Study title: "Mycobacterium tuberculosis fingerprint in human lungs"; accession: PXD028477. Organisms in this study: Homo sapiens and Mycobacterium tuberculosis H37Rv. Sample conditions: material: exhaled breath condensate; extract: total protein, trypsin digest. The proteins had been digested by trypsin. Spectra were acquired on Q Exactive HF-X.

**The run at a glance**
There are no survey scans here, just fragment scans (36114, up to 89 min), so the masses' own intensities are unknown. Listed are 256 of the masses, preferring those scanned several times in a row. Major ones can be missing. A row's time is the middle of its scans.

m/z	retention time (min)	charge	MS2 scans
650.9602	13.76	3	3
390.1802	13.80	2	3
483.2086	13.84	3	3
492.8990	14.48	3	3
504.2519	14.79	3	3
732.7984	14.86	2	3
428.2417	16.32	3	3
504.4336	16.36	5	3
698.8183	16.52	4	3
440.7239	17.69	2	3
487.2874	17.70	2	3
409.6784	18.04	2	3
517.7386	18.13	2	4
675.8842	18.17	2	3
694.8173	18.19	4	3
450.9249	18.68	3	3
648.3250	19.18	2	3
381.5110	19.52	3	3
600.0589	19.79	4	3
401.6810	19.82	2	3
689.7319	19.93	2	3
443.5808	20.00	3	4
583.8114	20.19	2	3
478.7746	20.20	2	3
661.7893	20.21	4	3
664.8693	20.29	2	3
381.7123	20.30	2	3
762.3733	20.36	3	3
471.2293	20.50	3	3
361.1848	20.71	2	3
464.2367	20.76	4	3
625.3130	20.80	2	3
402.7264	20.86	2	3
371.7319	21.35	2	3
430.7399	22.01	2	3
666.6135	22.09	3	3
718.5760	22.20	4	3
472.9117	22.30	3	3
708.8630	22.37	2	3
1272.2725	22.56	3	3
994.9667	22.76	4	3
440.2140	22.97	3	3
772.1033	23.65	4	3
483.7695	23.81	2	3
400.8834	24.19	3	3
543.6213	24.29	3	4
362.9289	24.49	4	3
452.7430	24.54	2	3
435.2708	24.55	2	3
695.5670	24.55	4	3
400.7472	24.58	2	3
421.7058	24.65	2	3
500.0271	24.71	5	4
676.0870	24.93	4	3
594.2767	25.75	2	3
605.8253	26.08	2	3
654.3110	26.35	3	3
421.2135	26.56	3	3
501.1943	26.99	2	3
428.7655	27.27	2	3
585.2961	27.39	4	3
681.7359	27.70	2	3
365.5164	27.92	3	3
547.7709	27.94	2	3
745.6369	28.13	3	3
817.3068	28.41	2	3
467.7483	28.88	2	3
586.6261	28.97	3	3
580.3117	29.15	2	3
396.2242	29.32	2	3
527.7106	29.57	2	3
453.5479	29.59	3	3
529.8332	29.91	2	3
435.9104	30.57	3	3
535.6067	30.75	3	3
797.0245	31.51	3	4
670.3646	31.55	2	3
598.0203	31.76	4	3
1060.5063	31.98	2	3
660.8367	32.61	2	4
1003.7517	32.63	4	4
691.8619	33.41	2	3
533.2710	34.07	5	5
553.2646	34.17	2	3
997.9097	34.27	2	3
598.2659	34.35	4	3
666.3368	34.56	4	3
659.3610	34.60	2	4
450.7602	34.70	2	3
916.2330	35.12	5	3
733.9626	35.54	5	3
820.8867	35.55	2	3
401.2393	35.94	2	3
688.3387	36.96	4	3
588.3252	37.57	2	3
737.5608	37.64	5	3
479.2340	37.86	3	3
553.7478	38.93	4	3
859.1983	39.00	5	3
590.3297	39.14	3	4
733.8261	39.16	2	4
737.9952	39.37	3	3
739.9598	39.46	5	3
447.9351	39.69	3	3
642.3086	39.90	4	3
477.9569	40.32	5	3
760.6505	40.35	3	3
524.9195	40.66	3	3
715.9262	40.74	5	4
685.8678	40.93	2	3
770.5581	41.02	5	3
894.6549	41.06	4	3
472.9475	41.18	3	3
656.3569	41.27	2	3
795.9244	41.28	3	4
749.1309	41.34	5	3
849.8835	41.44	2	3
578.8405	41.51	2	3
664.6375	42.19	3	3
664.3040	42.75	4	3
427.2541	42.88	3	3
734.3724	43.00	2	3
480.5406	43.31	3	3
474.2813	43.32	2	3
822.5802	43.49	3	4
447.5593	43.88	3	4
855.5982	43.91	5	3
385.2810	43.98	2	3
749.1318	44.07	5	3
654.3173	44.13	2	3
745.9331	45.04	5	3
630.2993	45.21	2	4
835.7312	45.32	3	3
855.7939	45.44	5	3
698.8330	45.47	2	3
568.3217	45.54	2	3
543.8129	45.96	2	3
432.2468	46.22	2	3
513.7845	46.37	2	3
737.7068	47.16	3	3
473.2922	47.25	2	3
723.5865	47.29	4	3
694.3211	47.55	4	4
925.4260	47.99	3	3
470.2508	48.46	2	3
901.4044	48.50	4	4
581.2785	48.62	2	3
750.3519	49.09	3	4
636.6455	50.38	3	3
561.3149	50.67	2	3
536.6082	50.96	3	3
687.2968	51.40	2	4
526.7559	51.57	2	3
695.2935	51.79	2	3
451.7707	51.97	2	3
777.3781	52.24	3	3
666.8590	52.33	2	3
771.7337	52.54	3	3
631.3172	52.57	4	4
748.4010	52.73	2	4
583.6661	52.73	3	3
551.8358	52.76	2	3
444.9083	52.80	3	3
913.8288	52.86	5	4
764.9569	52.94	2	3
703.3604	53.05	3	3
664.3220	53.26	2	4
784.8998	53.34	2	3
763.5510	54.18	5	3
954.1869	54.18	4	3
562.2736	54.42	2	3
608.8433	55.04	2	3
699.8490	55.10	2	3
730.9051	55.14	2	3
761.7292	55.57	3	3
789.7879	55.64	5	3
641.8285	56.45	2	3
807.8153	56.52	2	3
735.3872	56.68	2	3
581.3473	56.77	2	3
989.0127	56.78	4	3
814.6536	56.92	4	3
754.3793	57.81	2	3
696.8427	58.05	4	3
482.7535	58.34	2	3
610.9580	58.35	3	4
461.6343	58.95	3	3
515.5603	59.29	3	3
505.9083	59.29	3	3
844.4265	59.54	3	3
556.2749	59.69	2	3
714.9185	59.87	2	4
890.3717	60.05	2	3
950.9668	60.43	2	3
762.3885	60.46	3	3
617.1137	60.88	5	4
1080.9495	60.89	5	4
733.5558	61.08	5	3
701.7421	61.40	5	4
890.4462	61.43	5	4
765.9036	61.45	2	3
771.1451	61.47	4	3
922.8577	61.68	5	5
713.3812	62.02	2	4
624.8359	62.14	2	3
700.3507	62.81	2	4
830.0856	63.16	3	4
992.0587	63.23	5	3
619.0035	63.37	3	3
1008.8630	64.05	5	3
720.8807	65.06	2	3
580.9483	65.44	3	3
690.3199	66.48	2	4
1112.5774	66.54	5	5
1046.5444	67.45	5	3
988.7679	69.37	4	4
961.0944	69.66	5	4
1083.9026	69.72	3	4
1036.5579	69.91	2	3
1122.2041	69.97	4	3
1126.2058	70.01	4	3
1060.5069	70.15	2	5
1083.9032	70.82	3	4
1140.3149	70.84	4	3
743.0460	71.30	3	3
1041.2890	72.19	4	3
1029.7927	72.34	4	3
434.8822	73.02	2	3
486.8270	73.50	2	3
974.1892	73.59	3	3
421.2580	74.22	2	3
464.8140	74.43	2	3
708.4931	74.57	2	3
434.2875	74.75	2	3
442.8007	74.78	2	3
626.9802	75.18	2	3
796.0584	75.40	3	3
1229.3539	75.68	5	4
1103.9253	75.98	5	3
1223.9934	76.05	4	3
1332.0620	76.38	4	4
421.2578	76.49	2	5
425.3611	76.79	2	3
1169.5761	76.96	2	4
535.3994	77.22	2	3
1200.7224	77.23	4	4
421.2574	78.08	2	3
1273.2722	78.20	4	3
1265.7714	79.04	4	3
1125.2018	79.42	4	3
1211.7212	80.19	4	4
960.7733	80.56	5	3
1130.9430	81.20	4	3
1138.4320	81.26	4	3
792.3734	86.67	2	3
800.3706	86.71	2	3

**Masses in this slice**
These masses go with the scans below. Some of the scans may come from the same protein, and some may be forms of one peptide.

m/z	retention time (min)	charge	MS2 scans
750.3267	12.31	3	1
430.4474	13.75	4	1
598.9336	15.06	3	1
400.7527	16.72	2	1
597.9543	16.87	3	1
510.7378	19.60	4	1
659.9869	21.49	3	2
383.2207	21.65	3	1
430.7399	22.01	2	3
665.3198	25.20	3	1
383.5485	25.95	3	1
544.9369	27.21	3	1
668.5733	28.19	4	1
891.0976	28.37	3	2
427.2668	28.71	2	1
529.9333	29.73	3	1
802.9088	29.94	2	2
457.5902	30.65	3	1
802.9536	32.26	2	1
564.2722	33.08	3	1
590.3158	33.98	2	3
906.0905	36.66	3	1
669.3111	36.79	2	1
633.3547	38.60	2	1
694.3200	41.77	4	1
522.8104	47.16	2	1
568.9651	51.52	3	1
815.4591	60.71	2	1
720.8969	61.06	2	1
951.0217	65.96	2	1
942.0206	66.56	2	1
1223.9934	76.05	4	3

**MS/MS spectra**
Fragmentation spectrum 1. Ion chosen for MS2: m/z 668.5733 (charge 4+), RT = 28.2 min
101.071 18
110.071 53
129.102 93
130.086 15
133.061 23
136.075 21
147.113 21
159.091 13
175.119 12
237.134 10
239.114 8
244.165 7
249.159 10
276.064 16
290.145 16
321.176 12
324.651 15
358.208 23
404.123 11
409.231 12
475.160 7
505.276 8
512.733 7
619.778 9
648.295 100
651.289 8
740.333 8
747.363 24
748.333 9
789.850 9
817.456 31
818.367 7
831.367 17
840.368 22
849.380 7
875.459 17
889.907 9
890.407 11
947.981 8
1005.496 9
Sequence: HTTERDFHVDEQTTVKVPMMNR (90%)
Fragment ions:
648.295  y5
110.071  imm H
747.363  y6
840.368  b14-H2O^2
101.071  imm Q
875.459  y7
324.651  y5^2
175.119  y1
890.407  b15-NH3^2
237.134  int(HV)
748.333  b12^2
789.850  b13-H2O^2
619.778  b10^2
889.907  b15-H2O^2
740.333  b6
239.114  b2
849.380  b14^2
512.733  b8^2

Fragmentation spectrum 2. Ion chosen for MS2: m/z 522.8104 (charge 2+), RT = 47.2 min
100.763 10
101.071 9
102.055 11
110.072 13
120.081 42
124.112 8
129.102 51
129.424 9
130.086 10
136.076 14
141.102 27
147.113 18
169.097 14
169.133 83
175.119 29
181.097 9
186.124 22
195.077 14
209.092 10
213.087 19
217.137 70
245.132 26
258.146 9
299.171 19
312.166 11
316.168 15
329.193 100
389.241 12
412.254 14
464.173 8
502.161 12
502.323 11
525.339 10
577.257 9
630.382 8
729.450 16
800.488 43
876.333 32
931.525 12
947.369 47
Sequence: LMAVQLLEK (99%)
Fragment ions:
217.137  a2
129.102  y1-H2O
800.488  y7
245.132  b2
299.171  int(AVQ)
147.113  y1
729.450  y6
316.168  b3
412.254  int(AVQL)
931.525  y8
389.241  y3
502.323  y4
102.055  imm E
130.086  y1-NH3
258.146  y2-H2O
101.071  imm Q
630.382  y5

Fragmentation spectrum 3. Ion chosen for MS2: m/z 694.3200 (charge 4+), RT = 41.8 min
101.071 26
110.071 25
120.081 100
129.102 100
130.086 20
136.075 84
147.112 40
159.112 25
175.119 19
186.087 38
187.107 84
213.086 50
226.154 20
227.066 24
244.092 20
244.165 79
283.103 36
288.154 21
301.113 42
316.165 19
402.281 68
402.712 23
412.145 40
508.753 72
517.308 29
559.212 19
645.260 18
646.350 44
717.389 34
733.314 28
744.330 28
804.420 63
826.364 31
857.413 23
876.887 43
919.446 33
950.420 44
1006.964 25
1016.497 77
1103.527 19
Sequence: QDGQFSVLFTK[Carboxymethyl]C[Carbamidomethyl]DSSPDSAEDVRK (75%)
Fragment ions:
120.081  imm F
129.102  y1-H2O
187.107  int(SV)
1016.497  y9
508.753  y9^2
402.281  y3
804.420  y7
213.086  int(PD)
646.350  y5
950.420  y16^2
876.887  y15^2
301.113  b3
147.112  y1
412.145  b4-NH3
186.087  int(GQ)
283.103  b3-H2O
717.389  y6
919.446  y8
826.364  y14^2
517.308  y4
733.314  y13^2
744.330  b7-H2O
101.071  a1
159.112  int(SV-CO)
1006.964  y17^2
227.066  b2-NH3
857.413  b8-H2O
402.712  y7^2
288.154  int(TK[Carboxymethyl])
130.086  y1-NH3
244.092  b2
559.212  b5-NH3
1103.527  y10
645.260  b6-H2O

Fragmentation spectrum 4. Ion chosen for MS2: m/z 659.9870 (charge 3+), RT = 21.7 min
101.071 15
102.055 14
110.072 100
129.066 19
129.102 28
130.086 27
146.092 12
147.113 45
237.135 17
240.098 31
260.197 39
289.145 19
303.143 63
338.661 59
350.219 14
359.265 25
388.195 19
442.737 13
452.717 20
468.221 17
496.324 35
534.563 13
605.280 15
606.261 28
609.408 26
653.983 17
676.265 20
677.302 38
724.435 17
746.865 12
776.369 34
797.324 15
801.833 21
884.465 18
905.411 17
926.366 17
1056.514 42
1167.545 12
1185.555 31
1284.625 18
Sequence: QQTQHAVEGDC[Carbamidomethyl]DIHVLK (99%)
Fragment ions:
110.072  imm H
303.143  b5-H2O^2
338.661  b6-H2O^2
147.113  y1
1056.514  y9
260.197  y2
677.302  b6-NH3
496.324  y4
776.369  b7-NH3
1185.555  y10
240.098  b2-NH3
129.102  y1-H2O
606.261  b5-NH3
130.086  y1-NH3
609.408  y5
359.265  y3
801.833  b14-NH3^2
452.717  b8-H2O^2
676.265  b12-H2O^2
388.195  b7-H2O^2
884.465  y7
1284.625  y11
653.983  precursor-H2O^3
724.435  y6
468.221  b4-H2O
237.135  int(HV)
905.411  b8-NH3
605.280  b5-H2O
101.071  a1
350.219  int(IHV)
102.055  imm E
442.737  y7^2
746.865  y13^2
1167.545  y10-H2O

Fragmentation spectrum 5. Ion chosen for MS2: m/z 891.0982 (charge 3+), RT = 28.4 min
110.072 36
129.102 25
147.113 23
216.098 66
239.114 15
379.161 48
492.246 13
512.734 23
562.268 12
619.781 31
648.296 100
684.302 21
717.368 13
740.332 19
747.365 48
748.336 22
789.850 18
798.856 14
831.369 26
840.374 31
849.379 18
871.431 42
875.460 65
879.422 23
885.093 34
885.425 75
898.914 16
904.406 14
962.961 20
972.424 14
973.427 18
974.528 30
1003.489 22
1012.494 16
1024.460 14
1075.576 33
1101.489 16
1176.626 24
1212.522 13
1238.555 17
Same neutral mass as scan 1, in a different charge state and at about the same time. Recurring here: scan 1's b6, b8^2, b10^2, b12^2, b14^2, y5, y6 and y7.
Sequence: HTTERDFHVDEQTTVKVPMMNR (99%)
Fragment ions:
648.296  y5
885.425  precursor-NH3^3
875.460  y7
747.365  y6
110.072  imm H
885.093  precursor-H2O^3
1075.576  y9
840.374  b14-H2O^2
619.781  b10^2
974.528  y8
1176.626  y10
512.734  b8^2
748.336  b12^2
1003.489  b17-H2O^2
684.302  b11^2
962.961  b16^2
740.332  b6
849.379  b14^2
789.850  b13-H2O^2
1238.555  b10
1012.494  b17^2
898.914  b15^2
239.114  b2
798.856  b13^2
1024.460  b8
717.368  y12^2
562.268  b9^2

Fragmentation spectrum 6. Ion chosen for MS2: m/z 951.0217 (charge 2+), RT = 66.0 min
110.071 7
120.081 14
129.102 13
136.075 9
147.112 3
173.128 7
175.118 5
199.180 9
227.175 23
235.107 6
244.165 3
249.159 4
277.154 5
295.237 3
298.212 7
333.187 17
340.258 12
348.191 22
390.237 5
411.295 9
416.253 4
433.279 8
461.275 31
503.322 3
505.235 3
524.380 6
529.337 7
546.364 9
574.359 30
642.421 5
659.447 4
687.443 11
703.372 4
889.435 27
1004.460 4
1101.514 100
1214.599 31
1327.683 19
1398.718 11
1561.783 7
Sequence: LLIYAILPDGEVVGDSAR (99%)
Fragment ions:
1101.514  y11
1214.599  y12
461.275  int(LIYA)
574.359  b5
889.435  y9
227.175  b2
348.191  int(IYA)
1327.683  y13
333.187  y3
340.258  b3
687.443  b6
1398.718  y14
199.180  a2
546.364  a5
136.075  imm Y
1561.783  y15
298.212  int(AIL)
235.107  int(YA)
175.118  y1
277.154  int(IY)
390.237  int(LIY)
1004.460  y10
659.447  a6
703.372  y7
249.159  int(IY-CO)
503.322  b4
505.235  y5

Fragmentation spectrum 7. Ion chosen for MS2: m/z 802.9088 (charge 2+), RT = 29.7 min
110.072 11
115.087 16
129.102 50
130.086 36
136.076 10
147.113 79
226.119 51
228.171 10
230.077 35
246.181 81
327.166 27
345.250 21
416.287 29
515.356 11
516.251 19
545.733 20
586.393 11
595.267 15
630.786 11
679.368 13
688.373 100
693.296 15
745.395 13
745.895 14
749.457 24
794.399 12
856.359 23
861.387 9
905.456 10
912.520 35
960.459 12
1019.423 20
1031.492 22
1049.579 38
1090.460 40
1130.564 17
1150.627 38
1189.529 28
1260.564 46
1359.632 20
Sequence: DNPQTHYYAVAVVK (99%)
Fragment ions:
688.373  y12^2
246.181  y2
147.113  y1
226.119  int(PQ)
129.102  y1-H2O
1260.564  b11
1090.460  b9
1049.579  y9
1150.627  y10
130.086  y1-NH3
912.520  y8
230.077  b2
416.287  y4
1189.529  b10
327.166  int(PQT)
749.457  y7
856.359  b7
345.250  y3
545.733  b9^2
1019.423  b8
1359.632  b12
693.296  b6
595.267  b10^2
745.895  y13^2+i
679.368  y12-H2O^2
745.395  y13^2
794.399  precursor-NH3^2
630.786  b11^2
586.393  y6
515.356  y5
110.072  imm H
228.171  y2-H2O
136.076  imm Y

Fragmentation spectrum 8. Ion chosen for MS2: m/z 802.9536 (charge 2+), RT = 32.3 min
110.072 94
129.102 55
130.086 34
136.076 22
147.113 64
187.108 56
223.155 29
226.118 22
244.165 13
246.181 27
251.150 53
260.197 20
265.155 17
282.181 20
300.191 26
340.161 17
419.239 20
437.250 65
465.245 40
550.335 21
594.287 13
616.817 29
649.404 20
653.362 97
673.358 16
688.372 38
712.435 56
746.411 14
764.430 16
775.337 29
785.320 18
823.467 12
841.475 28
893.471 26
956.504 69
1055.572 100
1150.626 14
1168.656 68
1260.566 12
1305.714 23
Sequence: LK[Carboxymethyl]HLVDEPQNLIK (75%)
Fragment ions:
1055.572  y9
653.362  y11^2
110.072  imm H
956.504  y8
1168.656  y10
437.250  b3
147.113  y1
712.435  y6
129.102  y1-H2O
251.150  int(HL)
465.245  int(HLVD)
130.086  y1-NH3
223.155  int(HL-CO)
616.817  b10^2
841.475  y7
300.191  b2
893.471  b7
1305.714  y11
226.118  int(PQ)
550.335  b4
282.181  b2-H2O
649.404  b5
419.239  b3-H2O
260.197  y2
340.161  int(PQN)
764.430  b6
673.358  b11^2
746.411  y12^2
823.467  y7-H2O

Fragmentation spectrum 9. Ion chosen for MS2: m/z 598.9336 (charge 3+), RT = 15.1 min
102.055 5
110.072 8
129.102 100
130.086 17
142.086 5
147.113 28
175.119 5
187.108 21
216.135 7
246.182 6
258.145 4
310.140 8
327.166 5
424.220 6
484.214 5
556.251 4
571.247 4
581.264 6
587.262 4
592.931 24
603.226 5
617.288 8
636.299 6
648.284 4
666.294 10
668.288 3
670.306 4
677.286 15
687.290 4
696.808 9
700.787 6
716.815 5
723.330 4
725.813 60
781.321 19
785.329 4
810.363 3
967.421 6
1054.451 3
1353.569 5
Sequence: ESKPPDSSK[Carboxymethyl]DEC[Carbamidomethyl]MVK (75%)
Fragment ions:
129.102  y1-H2O
725.813  y12^2
147.113  y1
592.931  precursor-H2O^3
781.321  y6
130.086  y1-NH3
677.286  y11^2
666.294  y5
310.140  int(PPD)
216.135  int(SK)
636.299  b6-H2O
246.182  y2
700.787  b12-H2O^2
424.220  b4-H2O
967.421  y7
1353.569  y11
484.214  y7^2
102.055  a1
327.166  b3-H2O
556.251  b10-H2O^2
723.330  b7-H2O
571.247  y9^2
648.284  y5-H2O
670.306  int(PPDSSK[Carboxymethyl])
1054.451  y8
810.363  b8-H2O

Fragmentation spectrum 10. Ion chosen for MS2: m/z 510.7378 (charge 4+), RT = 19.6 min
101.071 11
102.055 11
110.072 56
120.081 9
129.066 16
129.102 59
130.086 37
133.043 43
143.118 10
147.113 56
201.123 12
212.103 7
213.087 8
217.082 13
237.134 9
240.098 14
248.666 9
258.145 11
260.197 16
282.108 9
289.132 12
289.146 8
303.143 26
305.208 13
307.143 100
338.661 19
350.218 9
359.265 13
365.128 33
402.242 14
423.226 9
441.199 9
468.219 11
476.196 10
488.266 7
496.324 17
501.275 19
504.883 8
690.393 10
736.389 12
Sequence: QQTQHAVEGDC[Cysteinyl]DIHVLK (35%)
Fragment ions:
129.102  y1-H2O
110.072  imm H
147.113  y1
130.086  y1-NH3
303.143  b5-H2O^2
338.661  b6-H2O^2
496.324  y4
260.197  y2
240.098  b2-NH3
305.208  y5^2
359.265  y3
468.219  b4-H2O
101.071  a1
102.055  imm E
248.666  y4^2
350.218  int(IHV)

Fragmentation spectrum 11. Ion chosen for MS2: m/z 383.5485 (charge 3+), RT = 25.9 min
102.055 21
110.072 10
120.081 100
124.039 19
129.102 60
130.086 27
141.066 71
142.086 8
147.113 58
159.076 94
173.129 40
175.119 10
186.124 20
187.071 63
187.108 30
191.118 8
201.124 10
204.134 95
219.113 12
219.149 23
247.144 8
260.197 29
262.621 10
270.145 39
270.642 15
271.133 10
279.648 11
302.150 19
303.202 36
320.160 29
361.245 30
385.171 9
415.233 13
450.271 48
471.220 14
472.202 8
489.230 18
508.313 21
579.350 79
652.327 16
Sequence: NTK[Carboxymethyl]SPLFVGK (70%)
Fragment ions:
120.081  imm F
204.134  y2
129.102  y1-H2O
147.113  y1
450.271  y4
303.202  y3
187.108  y2-NH3
130.086  y1-NH3
186.124  y2-H2O
489.230  b4
471.220  b4-H2O
385.171  b3-NH3
472.202  b4-NH3

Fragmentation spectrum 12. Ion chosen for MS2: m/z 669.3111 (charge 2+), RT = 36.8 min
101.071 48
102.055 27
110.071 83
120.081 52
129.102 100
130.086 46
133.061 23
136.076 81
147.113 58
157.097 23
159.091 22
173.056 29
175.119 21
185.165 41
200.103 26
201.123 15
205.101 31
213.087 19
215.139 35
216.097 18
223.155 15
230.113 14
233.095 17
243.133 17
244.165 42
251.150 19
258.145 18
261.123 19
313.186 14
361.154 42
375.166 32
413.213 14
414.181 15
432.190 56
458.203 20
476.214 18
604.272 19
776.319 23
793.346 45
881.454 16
Sequence: TMQALPYNTQGN (85%)
Fragment ions:
136.076  imm Y
432.190  b4
101.071  imm Q
793.346  y7
361.154  b3
375.166  int(PYN)
205.101  a2
173.056  y2-NH3
133.061  y1
776.319  y7-NH3
604.272  int(PYNTQ)
476.214  int(PYNT)
233.095  b2
414.181  b4-H2O
313.186  int(QAL)

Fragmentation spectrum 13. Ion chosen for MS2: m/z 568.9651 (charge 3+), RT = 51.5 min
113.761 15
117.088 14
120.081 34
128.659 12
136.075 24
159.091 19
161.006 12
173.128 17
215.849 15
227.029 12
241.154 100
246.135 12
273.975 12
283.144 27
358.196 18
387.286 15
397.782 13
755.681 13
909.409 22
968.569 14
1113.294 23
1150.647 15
Sequence: unidentified

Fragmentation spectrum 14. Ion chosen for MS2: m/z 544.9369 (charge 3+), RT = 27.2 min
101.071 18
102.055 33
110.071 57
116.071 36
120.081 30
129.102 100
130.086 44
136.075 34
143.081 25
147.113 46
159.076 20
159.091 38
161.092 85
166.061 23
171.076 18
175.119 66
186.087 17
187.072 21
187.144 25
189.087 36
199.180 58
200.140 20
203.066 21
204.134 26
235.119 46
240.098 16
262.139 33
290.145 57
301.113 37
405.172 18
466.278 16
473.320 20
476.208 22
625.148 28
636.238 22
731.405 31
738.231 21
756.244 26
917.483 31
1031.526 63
Sequence: TSDANINWNNLKDK (90%)
Fragment ions:
129.102  y1-H2O
161.092  a2
1031.526  y8
147.113  y1
130.086  y1-NH3
159.091  imm W
301.113  int(DAN)
189.087  b2
262.139  y2
917.483  y7
731.405  y6
171.076  b2-H2O

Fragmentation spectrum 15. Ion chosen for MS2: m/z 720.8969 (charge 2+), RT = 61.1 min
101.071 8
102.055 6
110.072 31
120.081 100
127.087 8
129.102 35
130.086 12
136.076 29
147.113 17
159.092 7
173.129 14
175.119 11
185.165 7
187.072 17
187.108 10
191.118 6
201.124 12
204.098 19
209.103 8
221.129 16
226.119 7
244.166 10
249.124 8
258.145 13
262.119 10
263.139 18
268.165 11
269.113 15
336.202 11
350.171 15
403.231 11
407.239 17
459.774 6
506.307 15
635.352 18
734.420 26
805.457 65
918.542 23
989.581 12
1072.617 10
Sequence: VVHAVEVALATFNA (99%)
Fragment ions:
120.081  imm F
805.457  b8
110.072  imm H
734.420  b7
918.542  b9
204.098  y2
635.352  b6
187.072  y2-NH3
407.239  b4
221.129  int(TF-CO)
506.307  b5
989.581  b10
403.231  b8^2
336.202  b3
1072.617  b11-H2O
262.119  int(FN)
249.124  int(TF)
209.103  int(HA)
459.774  b9^2
102.055  imm E

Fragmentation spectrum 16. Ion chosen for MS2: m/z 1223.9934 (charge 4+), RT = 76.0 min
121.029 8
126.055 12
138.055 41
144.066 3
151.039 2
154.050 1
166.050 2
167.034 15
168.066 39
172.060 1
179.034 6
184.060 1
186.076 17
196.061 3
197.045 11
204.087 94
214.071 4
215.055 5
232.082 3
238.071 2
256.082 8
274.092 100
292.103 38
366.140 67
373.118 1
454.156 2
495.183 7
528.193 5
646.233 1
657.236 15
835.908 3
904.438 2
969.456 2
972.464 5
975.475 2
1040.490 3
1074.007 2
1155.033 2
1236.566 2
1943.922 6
Sequence: LC[Carbamidomethyl]PDC[Carbamidomethyl]PLLAPLN[Glycan:HexNAc5Hex6NeuAc4]DSR (90%)
Fragment ions:
274.092  ox NeuAc-H2O
204.087  ox HexNAc
366.140  ox HexHexNAc
138.055  ox HexNAc fragment
168.066  ox HexNAc-2H2O
292.103  ox NeuAc
186.076  ox HexNAc-H2O
657.236  ox HexHexNAcNeuAc
1943.922  Y1
528.193  ox Hex2HexNAc
972.464  Y1^2
1040.490  b9
144.066  ox HexNAc fragment
969.456  b8
1074.007  Y2^2
1155.033  Y3^2
373.118  int(C[Carbamidomethyl]PD)
646.233  b5

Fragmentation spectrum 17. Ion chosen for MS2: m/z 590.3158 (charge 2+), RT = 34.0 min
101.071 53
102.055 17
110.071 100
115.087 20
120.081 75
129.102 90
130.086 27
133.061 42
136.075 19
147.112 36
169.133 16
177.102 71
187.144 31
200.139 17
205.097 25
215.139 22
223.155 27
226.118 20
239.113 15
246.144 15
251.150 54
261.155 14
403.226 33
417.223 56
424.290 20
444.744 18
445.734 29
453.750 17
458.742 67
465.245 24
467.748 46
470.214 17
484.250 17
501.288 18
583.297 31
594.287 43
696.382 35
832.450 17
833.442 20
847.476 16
Sequence: GFQHLLHTLN (99%)
Fragment ions:
110.071  imm H
120.081  imm F
177.102  a2
458.742  b8-H2O^2
417.223  b7^2
251.150  int(HL)
101.071  imm Q
467.748  b8^2
133.061  y1
696.382  b6
187.144  int(TL-CO)
583.297  b5
223.155  int(HL-CO)
205.097  b2
215.139  int(TL)
833.442  b7
470.214  b4
484.250  y4
847.476  y7
239.113  int(HT)
246.144  y2

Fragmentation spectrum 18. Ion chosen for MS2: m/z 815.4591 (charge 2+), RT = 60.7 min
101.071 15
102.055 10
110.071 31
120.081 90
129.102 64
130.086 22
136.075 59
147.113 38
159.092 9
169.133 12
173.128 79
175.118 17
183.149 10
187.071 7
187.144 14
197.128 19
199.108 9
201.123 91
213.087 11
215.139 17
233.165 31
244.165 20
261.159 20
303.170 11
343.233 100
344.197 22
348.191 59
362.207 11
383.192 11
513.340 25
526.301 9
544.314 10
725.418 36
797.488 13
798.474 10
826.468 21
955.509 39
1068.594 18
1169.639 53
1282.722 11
Sequence: TVFITIETPDGIPVK (99%)
Fragment ions:
343.233  y3
201.123  b2
120.081  imm F
173.128  a2
129.102  y1-H2O
348.191  b3
1169.639  y11
955.509  y9
147.113  y1
725.418  y7
233.165  int(FI-CO)
513.340  y5
130.086  y1-NH3
344.197  int(FIT-H2O)
826.468  y8
261.159  int(FI)
197.128  int(PV)
1068.594  y10
215.139  int(IT)
187.144  int(IT-CO)
169.133  int(PV-CO)
213.087  int(PD)
362.207  int(FIT)
383.192  int(PDGI)
1282.722  y12
544.314  b5-H2O
102.055  imm E
199.108  int(TP)

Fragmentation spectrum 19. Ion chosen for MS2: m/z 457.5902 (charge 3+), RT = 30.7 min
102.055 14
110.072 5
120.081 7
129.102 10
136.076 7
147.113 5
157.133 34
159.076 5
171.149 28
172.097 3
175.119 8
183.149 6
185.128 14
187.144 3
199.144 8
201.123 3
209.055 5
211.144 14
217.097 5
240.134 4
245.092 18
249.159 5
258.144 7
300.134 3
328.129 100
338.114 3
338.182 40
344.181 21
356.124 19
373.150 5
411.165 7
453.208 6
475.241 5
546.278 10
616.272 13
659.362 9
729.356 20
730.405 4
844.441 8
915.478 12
Sequence: VVTGVANALAHRY (99%)
Fragment ions:
338.182  y2
171.149  a2
915.478  y8
546.278  y4
659.362  y5
844.441  y7
199.144  b2
136.076  imm Y
258.144  int(VTG)
475.241  y3
110.072  imm H
730.405  y6
240.134  int(VTG-H2O)

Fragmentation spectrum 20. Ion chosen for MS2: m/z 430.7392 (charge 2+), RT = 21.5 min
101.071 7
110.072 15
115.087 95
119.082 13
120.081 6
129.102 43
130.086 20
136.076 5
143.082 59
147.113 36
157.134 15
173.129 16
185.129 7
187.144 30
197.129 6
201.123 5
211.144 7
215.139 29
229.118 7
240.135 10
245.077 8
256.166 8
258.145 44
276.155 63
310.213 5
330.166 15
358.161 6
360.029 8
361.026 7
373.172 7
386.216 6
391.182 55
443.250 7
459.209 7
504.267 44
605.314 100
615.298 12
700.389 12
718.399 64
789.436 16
Sequence: AALTIDEK (99%)
Fragment ions:
605.314  y5
115.087  a2
718.399  y6
276.155  y2
143.082  b2
391.182  y3
504.267  y4
258.145  y2-H2O
129.102  y1-H2O
147.113  y1
187.144  int(LT-CO)
215.139  int(LT)
130.086  y1-NH3
789.436  y7
330.166  int(TID)
157.134  int(AL-CO)
700.389  y6-H2O
245.077  int(DE)
256.166  b3
459.209  int(TIDE)
185.129  int(AL)
373.172  y3-H2O
443.250  int(LTID)
229.118  int(ID)
386.216  y7-H2O^2
197.129  int(LT-H2O)
358.161  int(IDE)
201.123  int(ID-CO)

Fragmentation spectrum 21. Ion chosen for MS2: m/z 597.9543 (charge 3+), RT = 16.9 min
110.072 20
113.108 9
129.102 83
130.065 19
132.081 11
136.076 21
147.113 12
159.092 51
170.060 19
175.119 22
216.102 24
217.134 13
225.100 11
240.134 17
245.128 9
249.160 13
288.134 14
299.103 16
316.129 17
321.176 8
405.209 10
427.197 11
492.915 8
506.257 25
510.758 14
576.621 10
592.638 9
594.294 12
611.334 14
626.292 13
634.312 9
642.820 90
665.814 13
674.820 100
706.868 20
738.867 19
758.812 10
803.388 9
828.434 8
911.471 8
Sequence: WEKPFEM[Oxidation]K[Carbamidomethyl]HTTER (45%); WEKPFEM[Oxidation]KH[Carbamidomethyl]TTER (30%)
Localization is not certain.
Fragment ions, assuming the first:
674.820  y10^2
642.820  y10-CH4SO^2
159.092  imm W
506.257  y4
175.119  y1
706.868  y11-CH4SO^2
110.072  imm H
738.867  y11^2
316.129  b2
288.134  a2
665.814  y10-H2O^2
626.292  y9^2
217.134  int(PF-CO)
594.294  y9-CH4SO^2
427.197  b3-NH3
576.621  precursor-CH4SO^3
405.209  y3
245.128  int(PF)
803.388  y12^2
492.915  y11^3
911.471  y7-CH4SO
828.434  y6

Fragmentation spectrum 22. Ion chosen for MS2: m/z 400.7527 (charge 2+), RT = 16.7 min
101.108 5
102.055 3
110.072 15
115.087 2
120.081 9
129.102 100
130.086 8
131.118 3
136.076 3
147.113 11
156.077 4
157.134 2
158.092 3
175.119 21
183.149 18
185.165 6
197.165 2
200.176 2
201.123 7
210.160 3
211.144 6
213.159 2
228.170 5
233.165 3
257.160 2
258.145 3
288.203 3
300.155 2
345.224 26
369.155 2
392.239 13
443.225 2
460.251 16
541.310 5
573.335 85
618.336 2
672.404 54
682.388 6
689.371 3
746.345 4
Sequence: KVLDAVR (99%)
Fragment ions:
573.335  y5
672.404  y6
345.224  y3
175.119  y1
460.251  y4
392.239  precursor-NH3^2
211.144  b2-NH3
185.165  int(VL-CO)
101.108  a1
228.170  b2
158.092  y1-NH3
210.160  b2-H2O
443.225  y4-NH3
300.155  int(LDA)
257.160  y2-NH3
200.176  a2
213.159  int(VL)

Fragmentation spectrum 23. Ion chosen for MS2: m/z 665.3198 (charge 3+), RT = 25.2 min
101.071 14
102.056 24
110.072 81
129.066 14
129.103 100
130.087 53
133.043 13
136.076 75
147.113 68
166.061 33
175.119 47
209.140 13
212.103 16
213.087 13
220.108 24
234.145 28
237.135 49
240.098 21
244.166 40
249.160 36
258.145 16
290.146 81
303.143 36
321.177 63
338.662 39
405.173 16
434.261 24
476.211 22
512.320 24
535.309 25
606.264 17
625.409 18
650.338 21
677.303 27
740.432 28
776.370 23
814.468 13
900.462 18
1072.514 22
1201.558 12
Sequence: QQTQHAVEGDC[Carbamidomethyl]DIH[Oxidation]VLK (40%)
Fragment ions:
129.103  y1-H2O
110.072  imm H
147.113  y1
130.087  y1-NH3
338.662  b6-H2O^2
303.143  b5-H2O^2
740.432  y6
677.303  b6-NH3
512.320  y4
102.056  imm E
776.370  b7-NH3
1072.514  y9
240.098  b2-NH3
625.409  y5
900.462  y7
606.264  b5-NH3
101.071  a1
133.043  imm C(cam)
1201.558  y10

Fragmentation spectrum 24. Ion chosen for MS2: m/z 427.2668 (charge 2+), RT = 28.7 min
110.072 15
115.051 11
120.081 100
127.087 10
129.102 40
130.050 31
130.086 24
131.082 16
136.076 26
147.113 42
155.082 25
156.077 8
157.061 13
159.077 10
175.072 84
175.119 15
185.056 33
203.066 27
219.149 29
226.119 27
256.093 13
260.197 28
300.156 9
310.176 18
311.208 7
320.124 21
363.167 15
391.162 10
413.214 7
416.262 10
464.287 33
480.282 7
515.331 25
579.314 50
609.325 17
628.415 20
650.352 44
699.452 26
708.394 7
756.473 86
Sequence: QPLVLQR (90%)
Fragment ions:
226.119  b2
515.331  y4
628.415  y5
175.119  y1
416.262  y3
311.208  a3

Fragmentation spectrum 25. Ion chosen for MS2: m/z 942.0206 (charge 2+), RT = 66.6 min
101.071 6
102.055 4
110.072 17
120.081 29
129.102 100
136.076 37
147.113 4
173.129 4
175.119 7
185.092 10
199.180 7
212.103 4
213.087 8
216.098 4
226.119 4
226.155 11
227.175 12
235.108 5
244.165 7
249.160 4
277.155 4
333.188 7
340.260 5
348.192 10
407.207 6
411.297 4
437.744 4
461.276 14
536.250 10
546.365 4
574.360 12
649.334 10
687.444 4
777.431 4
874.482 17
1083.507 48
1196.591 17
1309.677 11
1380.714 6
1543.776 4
Sequence: LLIYAILPD[Dehydrated]GEVVGDSAR (15%); LLIYAILPDGEVVGD[Dehydrated]SAR (15%); LLIYAILPDGE[Dehydrated]VVGDSAR (5%)
Localization is not certain.
Fragment ions, assuming the first:
1083.507  y11
136.076  imm Y
1196.591  y12
461.276  int(LIYA)
227.175  b2
574.360  b5
1309.677  y13
348.192  int(IYA)
175.119  y1
199.180  a2
333.188  y3
1380.714  y14
340.260  b3
1543.776  y15
687.444  b6
102.055  imm E
546.365  a5

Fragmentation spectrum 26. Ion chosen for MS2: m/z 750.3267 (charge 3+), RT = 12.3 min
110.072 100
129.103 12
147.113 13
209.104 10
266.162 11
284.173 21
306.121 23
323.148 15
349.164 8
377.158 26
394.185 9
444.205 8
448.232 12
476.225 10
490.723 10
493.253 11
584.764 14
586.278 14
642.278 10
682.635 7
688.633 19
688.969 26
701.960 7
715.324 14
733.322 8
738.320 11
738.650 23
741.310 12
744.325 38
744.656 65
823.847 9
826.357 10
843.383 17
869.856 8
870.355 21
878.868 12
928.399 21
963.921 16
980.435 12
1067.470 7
Sequence: QGHAVQETDDTSHQEAAC[Carbamidomethyl]HK (99%)
Fragment ions:
110.072  imm H
744.656  precursor-NH3^3
744.325  precursor-H2O^3
688.969  y18^3+i
377.158  b4-NH3
306.121  b3-NH3
928.399  y16^2
284.173  y2
870.355  y15-NH3^2
688.633  y18^3
843.383  y7
963.921  y17^2
323.148  b3
715.324  y6
584.764  y10^2
586.278  y5
147.113  y1
129.103  y1-H2O
741.310  y13-H2O^2
878.868  y15^2
980.435  y8
493.253  b5
266.162  y2-H2O
490.723  y8^2
826.357  y7-NH3
642.278  y11^2
476.225  b5-NH3
209.104  int(HA)
823.847  b15-NH3^2
394.185  b4
733.322  b7-NH3
349.164  y6-H2O^2
444.205  y3
869.856  y15-H2O^2
1067.470  y9

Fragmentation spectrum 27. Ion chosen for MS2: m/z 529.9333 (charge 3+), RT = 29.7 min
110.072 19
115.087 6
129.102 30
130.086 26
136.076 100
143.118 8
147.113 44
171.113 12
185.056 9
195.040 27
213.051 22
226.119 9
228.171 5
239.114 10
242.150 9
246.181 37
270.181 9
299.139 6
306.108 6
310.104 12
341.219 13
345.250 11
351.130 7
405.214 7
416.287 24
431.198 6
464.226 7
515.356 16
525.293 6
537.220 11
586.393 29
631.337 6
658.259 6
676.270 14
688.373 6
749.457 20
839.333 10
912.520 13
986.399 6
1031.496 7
Against scan 7, the neutral mass is about 17.02 Da lighter. The peaks in common include that scan's y2, y3, y4, y5, y6, y7, y8 and y12^2. Shifted by that mass, divided by the ion's charge: scan 7's b2 to 213.051, b6 to 676.270, b7 to 839.333, b9^2 to 537.220.
Sequence: DN[Ammonia-loss]PQTHYYAVAVVK (75%)
Fragment ions:
136.076  imm Y
147.113  y1
246.181  y2
129.102  y1-H2O
586.393  y6
195.040  b2-H2O
130.086  y1-NH3
416.287  y4
213.051  b2
749.457  y7
110.072  imm H
515.356  y5
676.270  b6
912.520  y8
341.219  int(AVAV)
310.104  b3
171.113  int(AV)
345.250  y3
537.220  b9^2
839.333  b7
239.114  int(TH)
185.056  a2
226.119  int(PQ)
242.150  int(AVA)
270.181  int(VAV)
143.118  int(AV-CO)
405.214  int(YAVA)
464.226  int(PQTH)
688.373  y12^2
525.293  y9^2
631.337  y11-NH3^2
658.259  b6-H2O
228.171  y2-H2O

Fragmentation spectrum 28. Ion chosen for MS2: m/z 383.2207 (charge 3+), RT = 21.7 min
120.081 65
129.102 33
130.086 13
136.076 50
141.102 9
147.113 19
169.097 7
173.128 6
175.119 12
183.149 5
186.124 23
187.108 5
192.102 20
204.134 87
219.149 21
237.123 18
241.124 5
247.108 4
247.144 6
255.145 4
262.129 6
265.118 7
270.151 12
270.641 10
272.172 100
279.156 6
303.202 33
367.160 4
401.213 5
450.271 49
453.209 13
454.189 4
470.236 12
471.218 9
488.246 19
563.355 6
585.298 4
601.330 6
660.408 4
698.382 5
Sequence: NTK[Carbamidomethyl]SPLFVGK (70%)
Fragment ions:
204.134  y2
120.081  imm F
450.271  y4
303.202  y3
129.102  y1-H2O
186.124  y2-H2O
219.149  int(FV-CO)
488.246  b4
147.113  y1
130.086  y1-NH3
470.236  b4-H2O
471.218  b4-NH3
247.144  int(FV)
563.355  y5
187.108  y2-NH3
401.213  b3
698.382  b6
660.408  y6
585.298  b5

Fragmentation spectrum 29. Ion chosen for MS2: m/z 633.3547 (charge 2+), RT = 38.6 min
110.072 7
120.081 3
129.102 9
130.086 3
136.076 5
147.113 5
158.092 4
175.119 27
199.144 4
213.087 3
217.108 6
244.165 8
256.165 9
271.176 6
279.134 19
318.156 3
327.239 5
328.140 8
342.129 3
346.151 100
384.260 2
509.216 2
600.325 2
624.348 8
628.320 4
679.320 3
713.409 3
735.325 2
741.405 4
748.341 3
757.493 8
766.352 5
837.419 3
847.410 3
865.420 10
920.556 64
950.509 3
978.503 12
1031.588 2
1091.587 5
Sequence: HPE[Dehydrated]YAVSVLLR (60%)
Fragment ions:
346.151  b3
920.556  y8
175.119  y1
978.503  b9
865.420  b8
328.140  b3-H2O
624.348  precursor-H2O^2
757.493  y7
110.072  imm H
217.108  b2-H2O
271.176  y2-NH3
136.076  imm Y
766.352  b7
1091.587  b10
158.092  y1-NH3
748.341  b7-H2O
847.410  b8-H2O
679.320  b6
950.509  a9
318.156  a3
384.260  y3-NH3
509.216  b4
1031.588  y9

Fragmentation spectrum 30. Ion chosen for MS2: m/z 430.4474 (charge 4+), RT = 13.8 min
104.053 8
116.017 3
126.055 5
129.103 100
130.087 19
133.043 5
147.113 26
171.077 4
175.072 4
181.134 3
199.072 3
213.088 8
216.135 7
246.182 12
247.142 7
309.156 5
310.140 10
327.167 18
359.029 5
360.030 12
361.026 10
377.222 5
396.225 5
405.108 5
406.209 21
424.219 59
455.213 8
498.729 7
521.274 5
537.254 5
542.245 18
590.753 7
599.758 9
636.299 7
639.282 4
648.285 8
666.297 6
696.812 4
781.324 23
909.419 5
Sequence: ES[Dehydrated]KPPDSSKDEC[Carbamidomethyl]MVK (50%); E[Dehydrated]SKPPDSSKDEC[Carbamidomethyl]MVK (35%)
Localization is not certain.
Fragment ions, assuming the first:
129.103  y1-H2O
424.219  b4
147.113  y1
781.324  y6
406.209  b4-H2O
130.087  y1-NH3
327.167  b3
542.245  y9^2
246.182  y2
310.140  b3-NH3
599.758  y10^2
648.285  y11^2
455.213  y7^2
213.088  int(PD)
104.053  imm M
216.135  int(SK)
498.729  y8^2
590.753  y10-H2O^2
636.299  b6
666.297  y5
537.254  y4
909.419  y7
377.222  y3
133.043  imm C(cam)
396.225  a4
309.156  b3-H2O
405.108  int(DEC[Carbamidomethyl])
521.274  b5
175.072  int(SS)
639.282  y11-H2O^2
171.077  a2
696.812  y12^2
199.072  b2

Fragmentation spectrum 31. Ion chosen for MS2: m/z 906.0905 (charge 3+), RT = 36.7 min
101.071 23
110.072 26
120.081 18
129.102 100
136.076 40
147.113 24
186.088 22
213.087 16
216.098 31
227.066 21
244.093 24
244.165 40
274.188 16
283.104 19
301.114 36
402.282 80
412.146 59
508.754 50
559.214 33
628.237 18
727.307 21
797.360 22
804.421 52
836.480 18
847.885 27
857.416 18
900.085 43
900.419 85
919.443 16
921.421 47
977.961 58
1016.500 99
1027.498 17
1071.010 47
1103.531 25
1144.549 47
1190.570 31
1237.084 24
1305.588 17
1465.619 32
Sequence: QDGQFSVLFTKC[Carbamidomethyl]DSSPDSAEDVRK (99%)
Fragment ions:
129.102  y1-H2O
1016.500  y9
900.419  precursor-NH3^3
402.282  y3
412.146  b4-NH3
977.961  y17^2
804.421  y7
508.754  y9^2
921.421  y16^2
1071.010  y19^2
1144.549  y20^2
900.085  precursor-H2O^3
301.114  b3
559.214  b5-NH3
1465.619  y13
1190.570  y11
216.098  a2
847.885  y15^2
1103.531  y10
1237.084  y22^2
244.093  b2
147.113  y1
101.071  a1
186.088  int(GQ)
797.360  y14^2
227.066  b2-NH3
283.104  b3-H2O
120.081  imm F
857.416  b8-H2O
1027.498  y18^2
1305.588  y12
213.087  int(PD)
919.443  y8

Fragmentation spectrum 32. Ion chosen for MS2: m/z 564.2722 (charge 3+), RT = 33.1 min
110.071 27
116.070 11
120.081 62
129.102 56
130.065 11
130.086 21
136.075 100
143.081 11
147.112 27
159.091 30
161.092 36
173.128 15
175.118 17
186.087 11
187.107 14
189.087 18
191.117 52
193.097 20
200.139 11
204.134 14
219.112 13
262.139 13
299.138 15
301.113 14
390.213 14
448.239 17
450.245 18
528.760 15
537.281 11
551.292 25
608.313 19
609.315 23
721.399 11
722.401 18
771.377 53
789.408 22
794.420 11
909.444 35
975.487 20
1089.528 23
Against scan 14, the neutral mass is about 58.01 Da heavier. Recurring here: scan 14's b2, y1 and y2. Shifted by that mass: scan 14's y6 to 789.408, y7 to 975.487, y8 to 1089.528.
Sequence: TSDANINWNNLK[Carboxymethyl]DK (75%)
Fragment ions:
129.102  y1-H2O
161.092  a2
159.091  imm W
147.112  y1
1089.528  y8
789.408  y6
130.086  y1-NH3
975.487  y7
189.087  b2
448.239  y3
301.113  int(DAN)
262.139  y2

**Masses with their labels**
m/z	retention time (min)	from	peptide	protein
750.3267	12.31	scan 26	QGHAVQETDDTSHQEAAC[Carbamidomethyl]HK	-
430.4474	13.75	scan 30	ES[Dehydrated]KPPDSSKDEC[Carbamidomethyl]MVK (site uncertain)	-
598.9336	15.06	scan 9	ESKPPDSSK[Carboxymethyl]DEC[Carbamidomethyl]MVK (uncertain)	-
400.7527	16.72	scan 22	KVLDAVR	TTR
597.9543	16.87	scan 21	WEKPFEM[Oxidation]K[Carbamidomethyl]HTTER (only a guess)	-
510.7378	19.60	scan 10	QQTQHAVEGDC[Cysteinyl]DIHVLK (only a guess)	-
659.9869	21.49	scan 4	QQTQHAVEGDC[Carbamidomethyl]DIHVLK	-
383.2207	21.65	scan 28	NTK[Carbamidomethyl]SPLFVGK (uncertain)	-
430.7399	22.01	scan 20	AALTIDEK	-
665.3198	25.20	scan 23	QQTQHAVEGDC[Carbamidomethyl]DIH[Oxidation]VLK (only a guess)	-
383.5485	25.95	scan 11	NTK[Carboxymethyl]SPLFVGK (uncertain)	-
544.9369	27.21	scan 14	TSDANINWNNLKDK	-
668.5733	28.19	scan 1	HTTERDFHVDEQTTVKVPMMNR	-
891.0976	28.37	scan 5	HTTERDFHVDEQTTVKVPMMNR	-
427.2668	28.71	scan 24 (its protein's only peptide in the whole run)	QPLVLQR	Uncharacterized protein (A0A655EUR1) (rests on one peptide)
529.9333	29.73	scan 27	DN[Ammonia-loss]PQTHYYAVAVVK (uncertain)	-
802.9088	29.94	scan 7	DNPQTHYYAVAVVK	-
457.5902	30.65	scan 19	VVTGVANALAHRY	-
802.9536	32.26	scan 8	LK[Carboxymethyl]HLVDEPQNLIK (uncertain)	-
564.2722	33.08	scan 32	TSDANINWNNLK[Carboxymethyl]DK (uncertain)	-
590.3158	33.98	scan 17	GFQHLLHTLN	-
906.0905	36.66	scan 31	QDGQFSVLFTKC[Carbamidomethyl]DSSPDSAEDVRK	-
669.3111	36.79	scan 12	TMQALPYNTQGN	-
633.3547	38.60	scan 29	HPE[Dehydrated]YAVSVLLR (uncertain)	-
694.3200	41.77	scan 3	QDGQFSVLFTK[Carboxymethyl]C[Carbamidomethyl]DSSPDSAEDVRK (uncertain)	-
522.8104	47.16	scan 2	LMAVQLLEK	-
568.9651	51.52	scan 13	not assigned	-
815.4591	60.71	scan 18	TVFITIETPDGIPVK	-
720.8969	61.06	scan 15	VVHAVEVALATFNA	-
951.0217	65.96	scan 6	LLIYAILPDGEVVGDSAR	-
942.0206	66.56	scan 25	LLIYAILPD[Dehydrated]GEVVGDSAR (only a guess)	-
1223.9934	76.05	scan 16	LC[Carbamidomethyl]PDC[Carbamidomethyl]PLLAPLN[Glycan:HexNAc5Hex6NeuAc4]DSR	-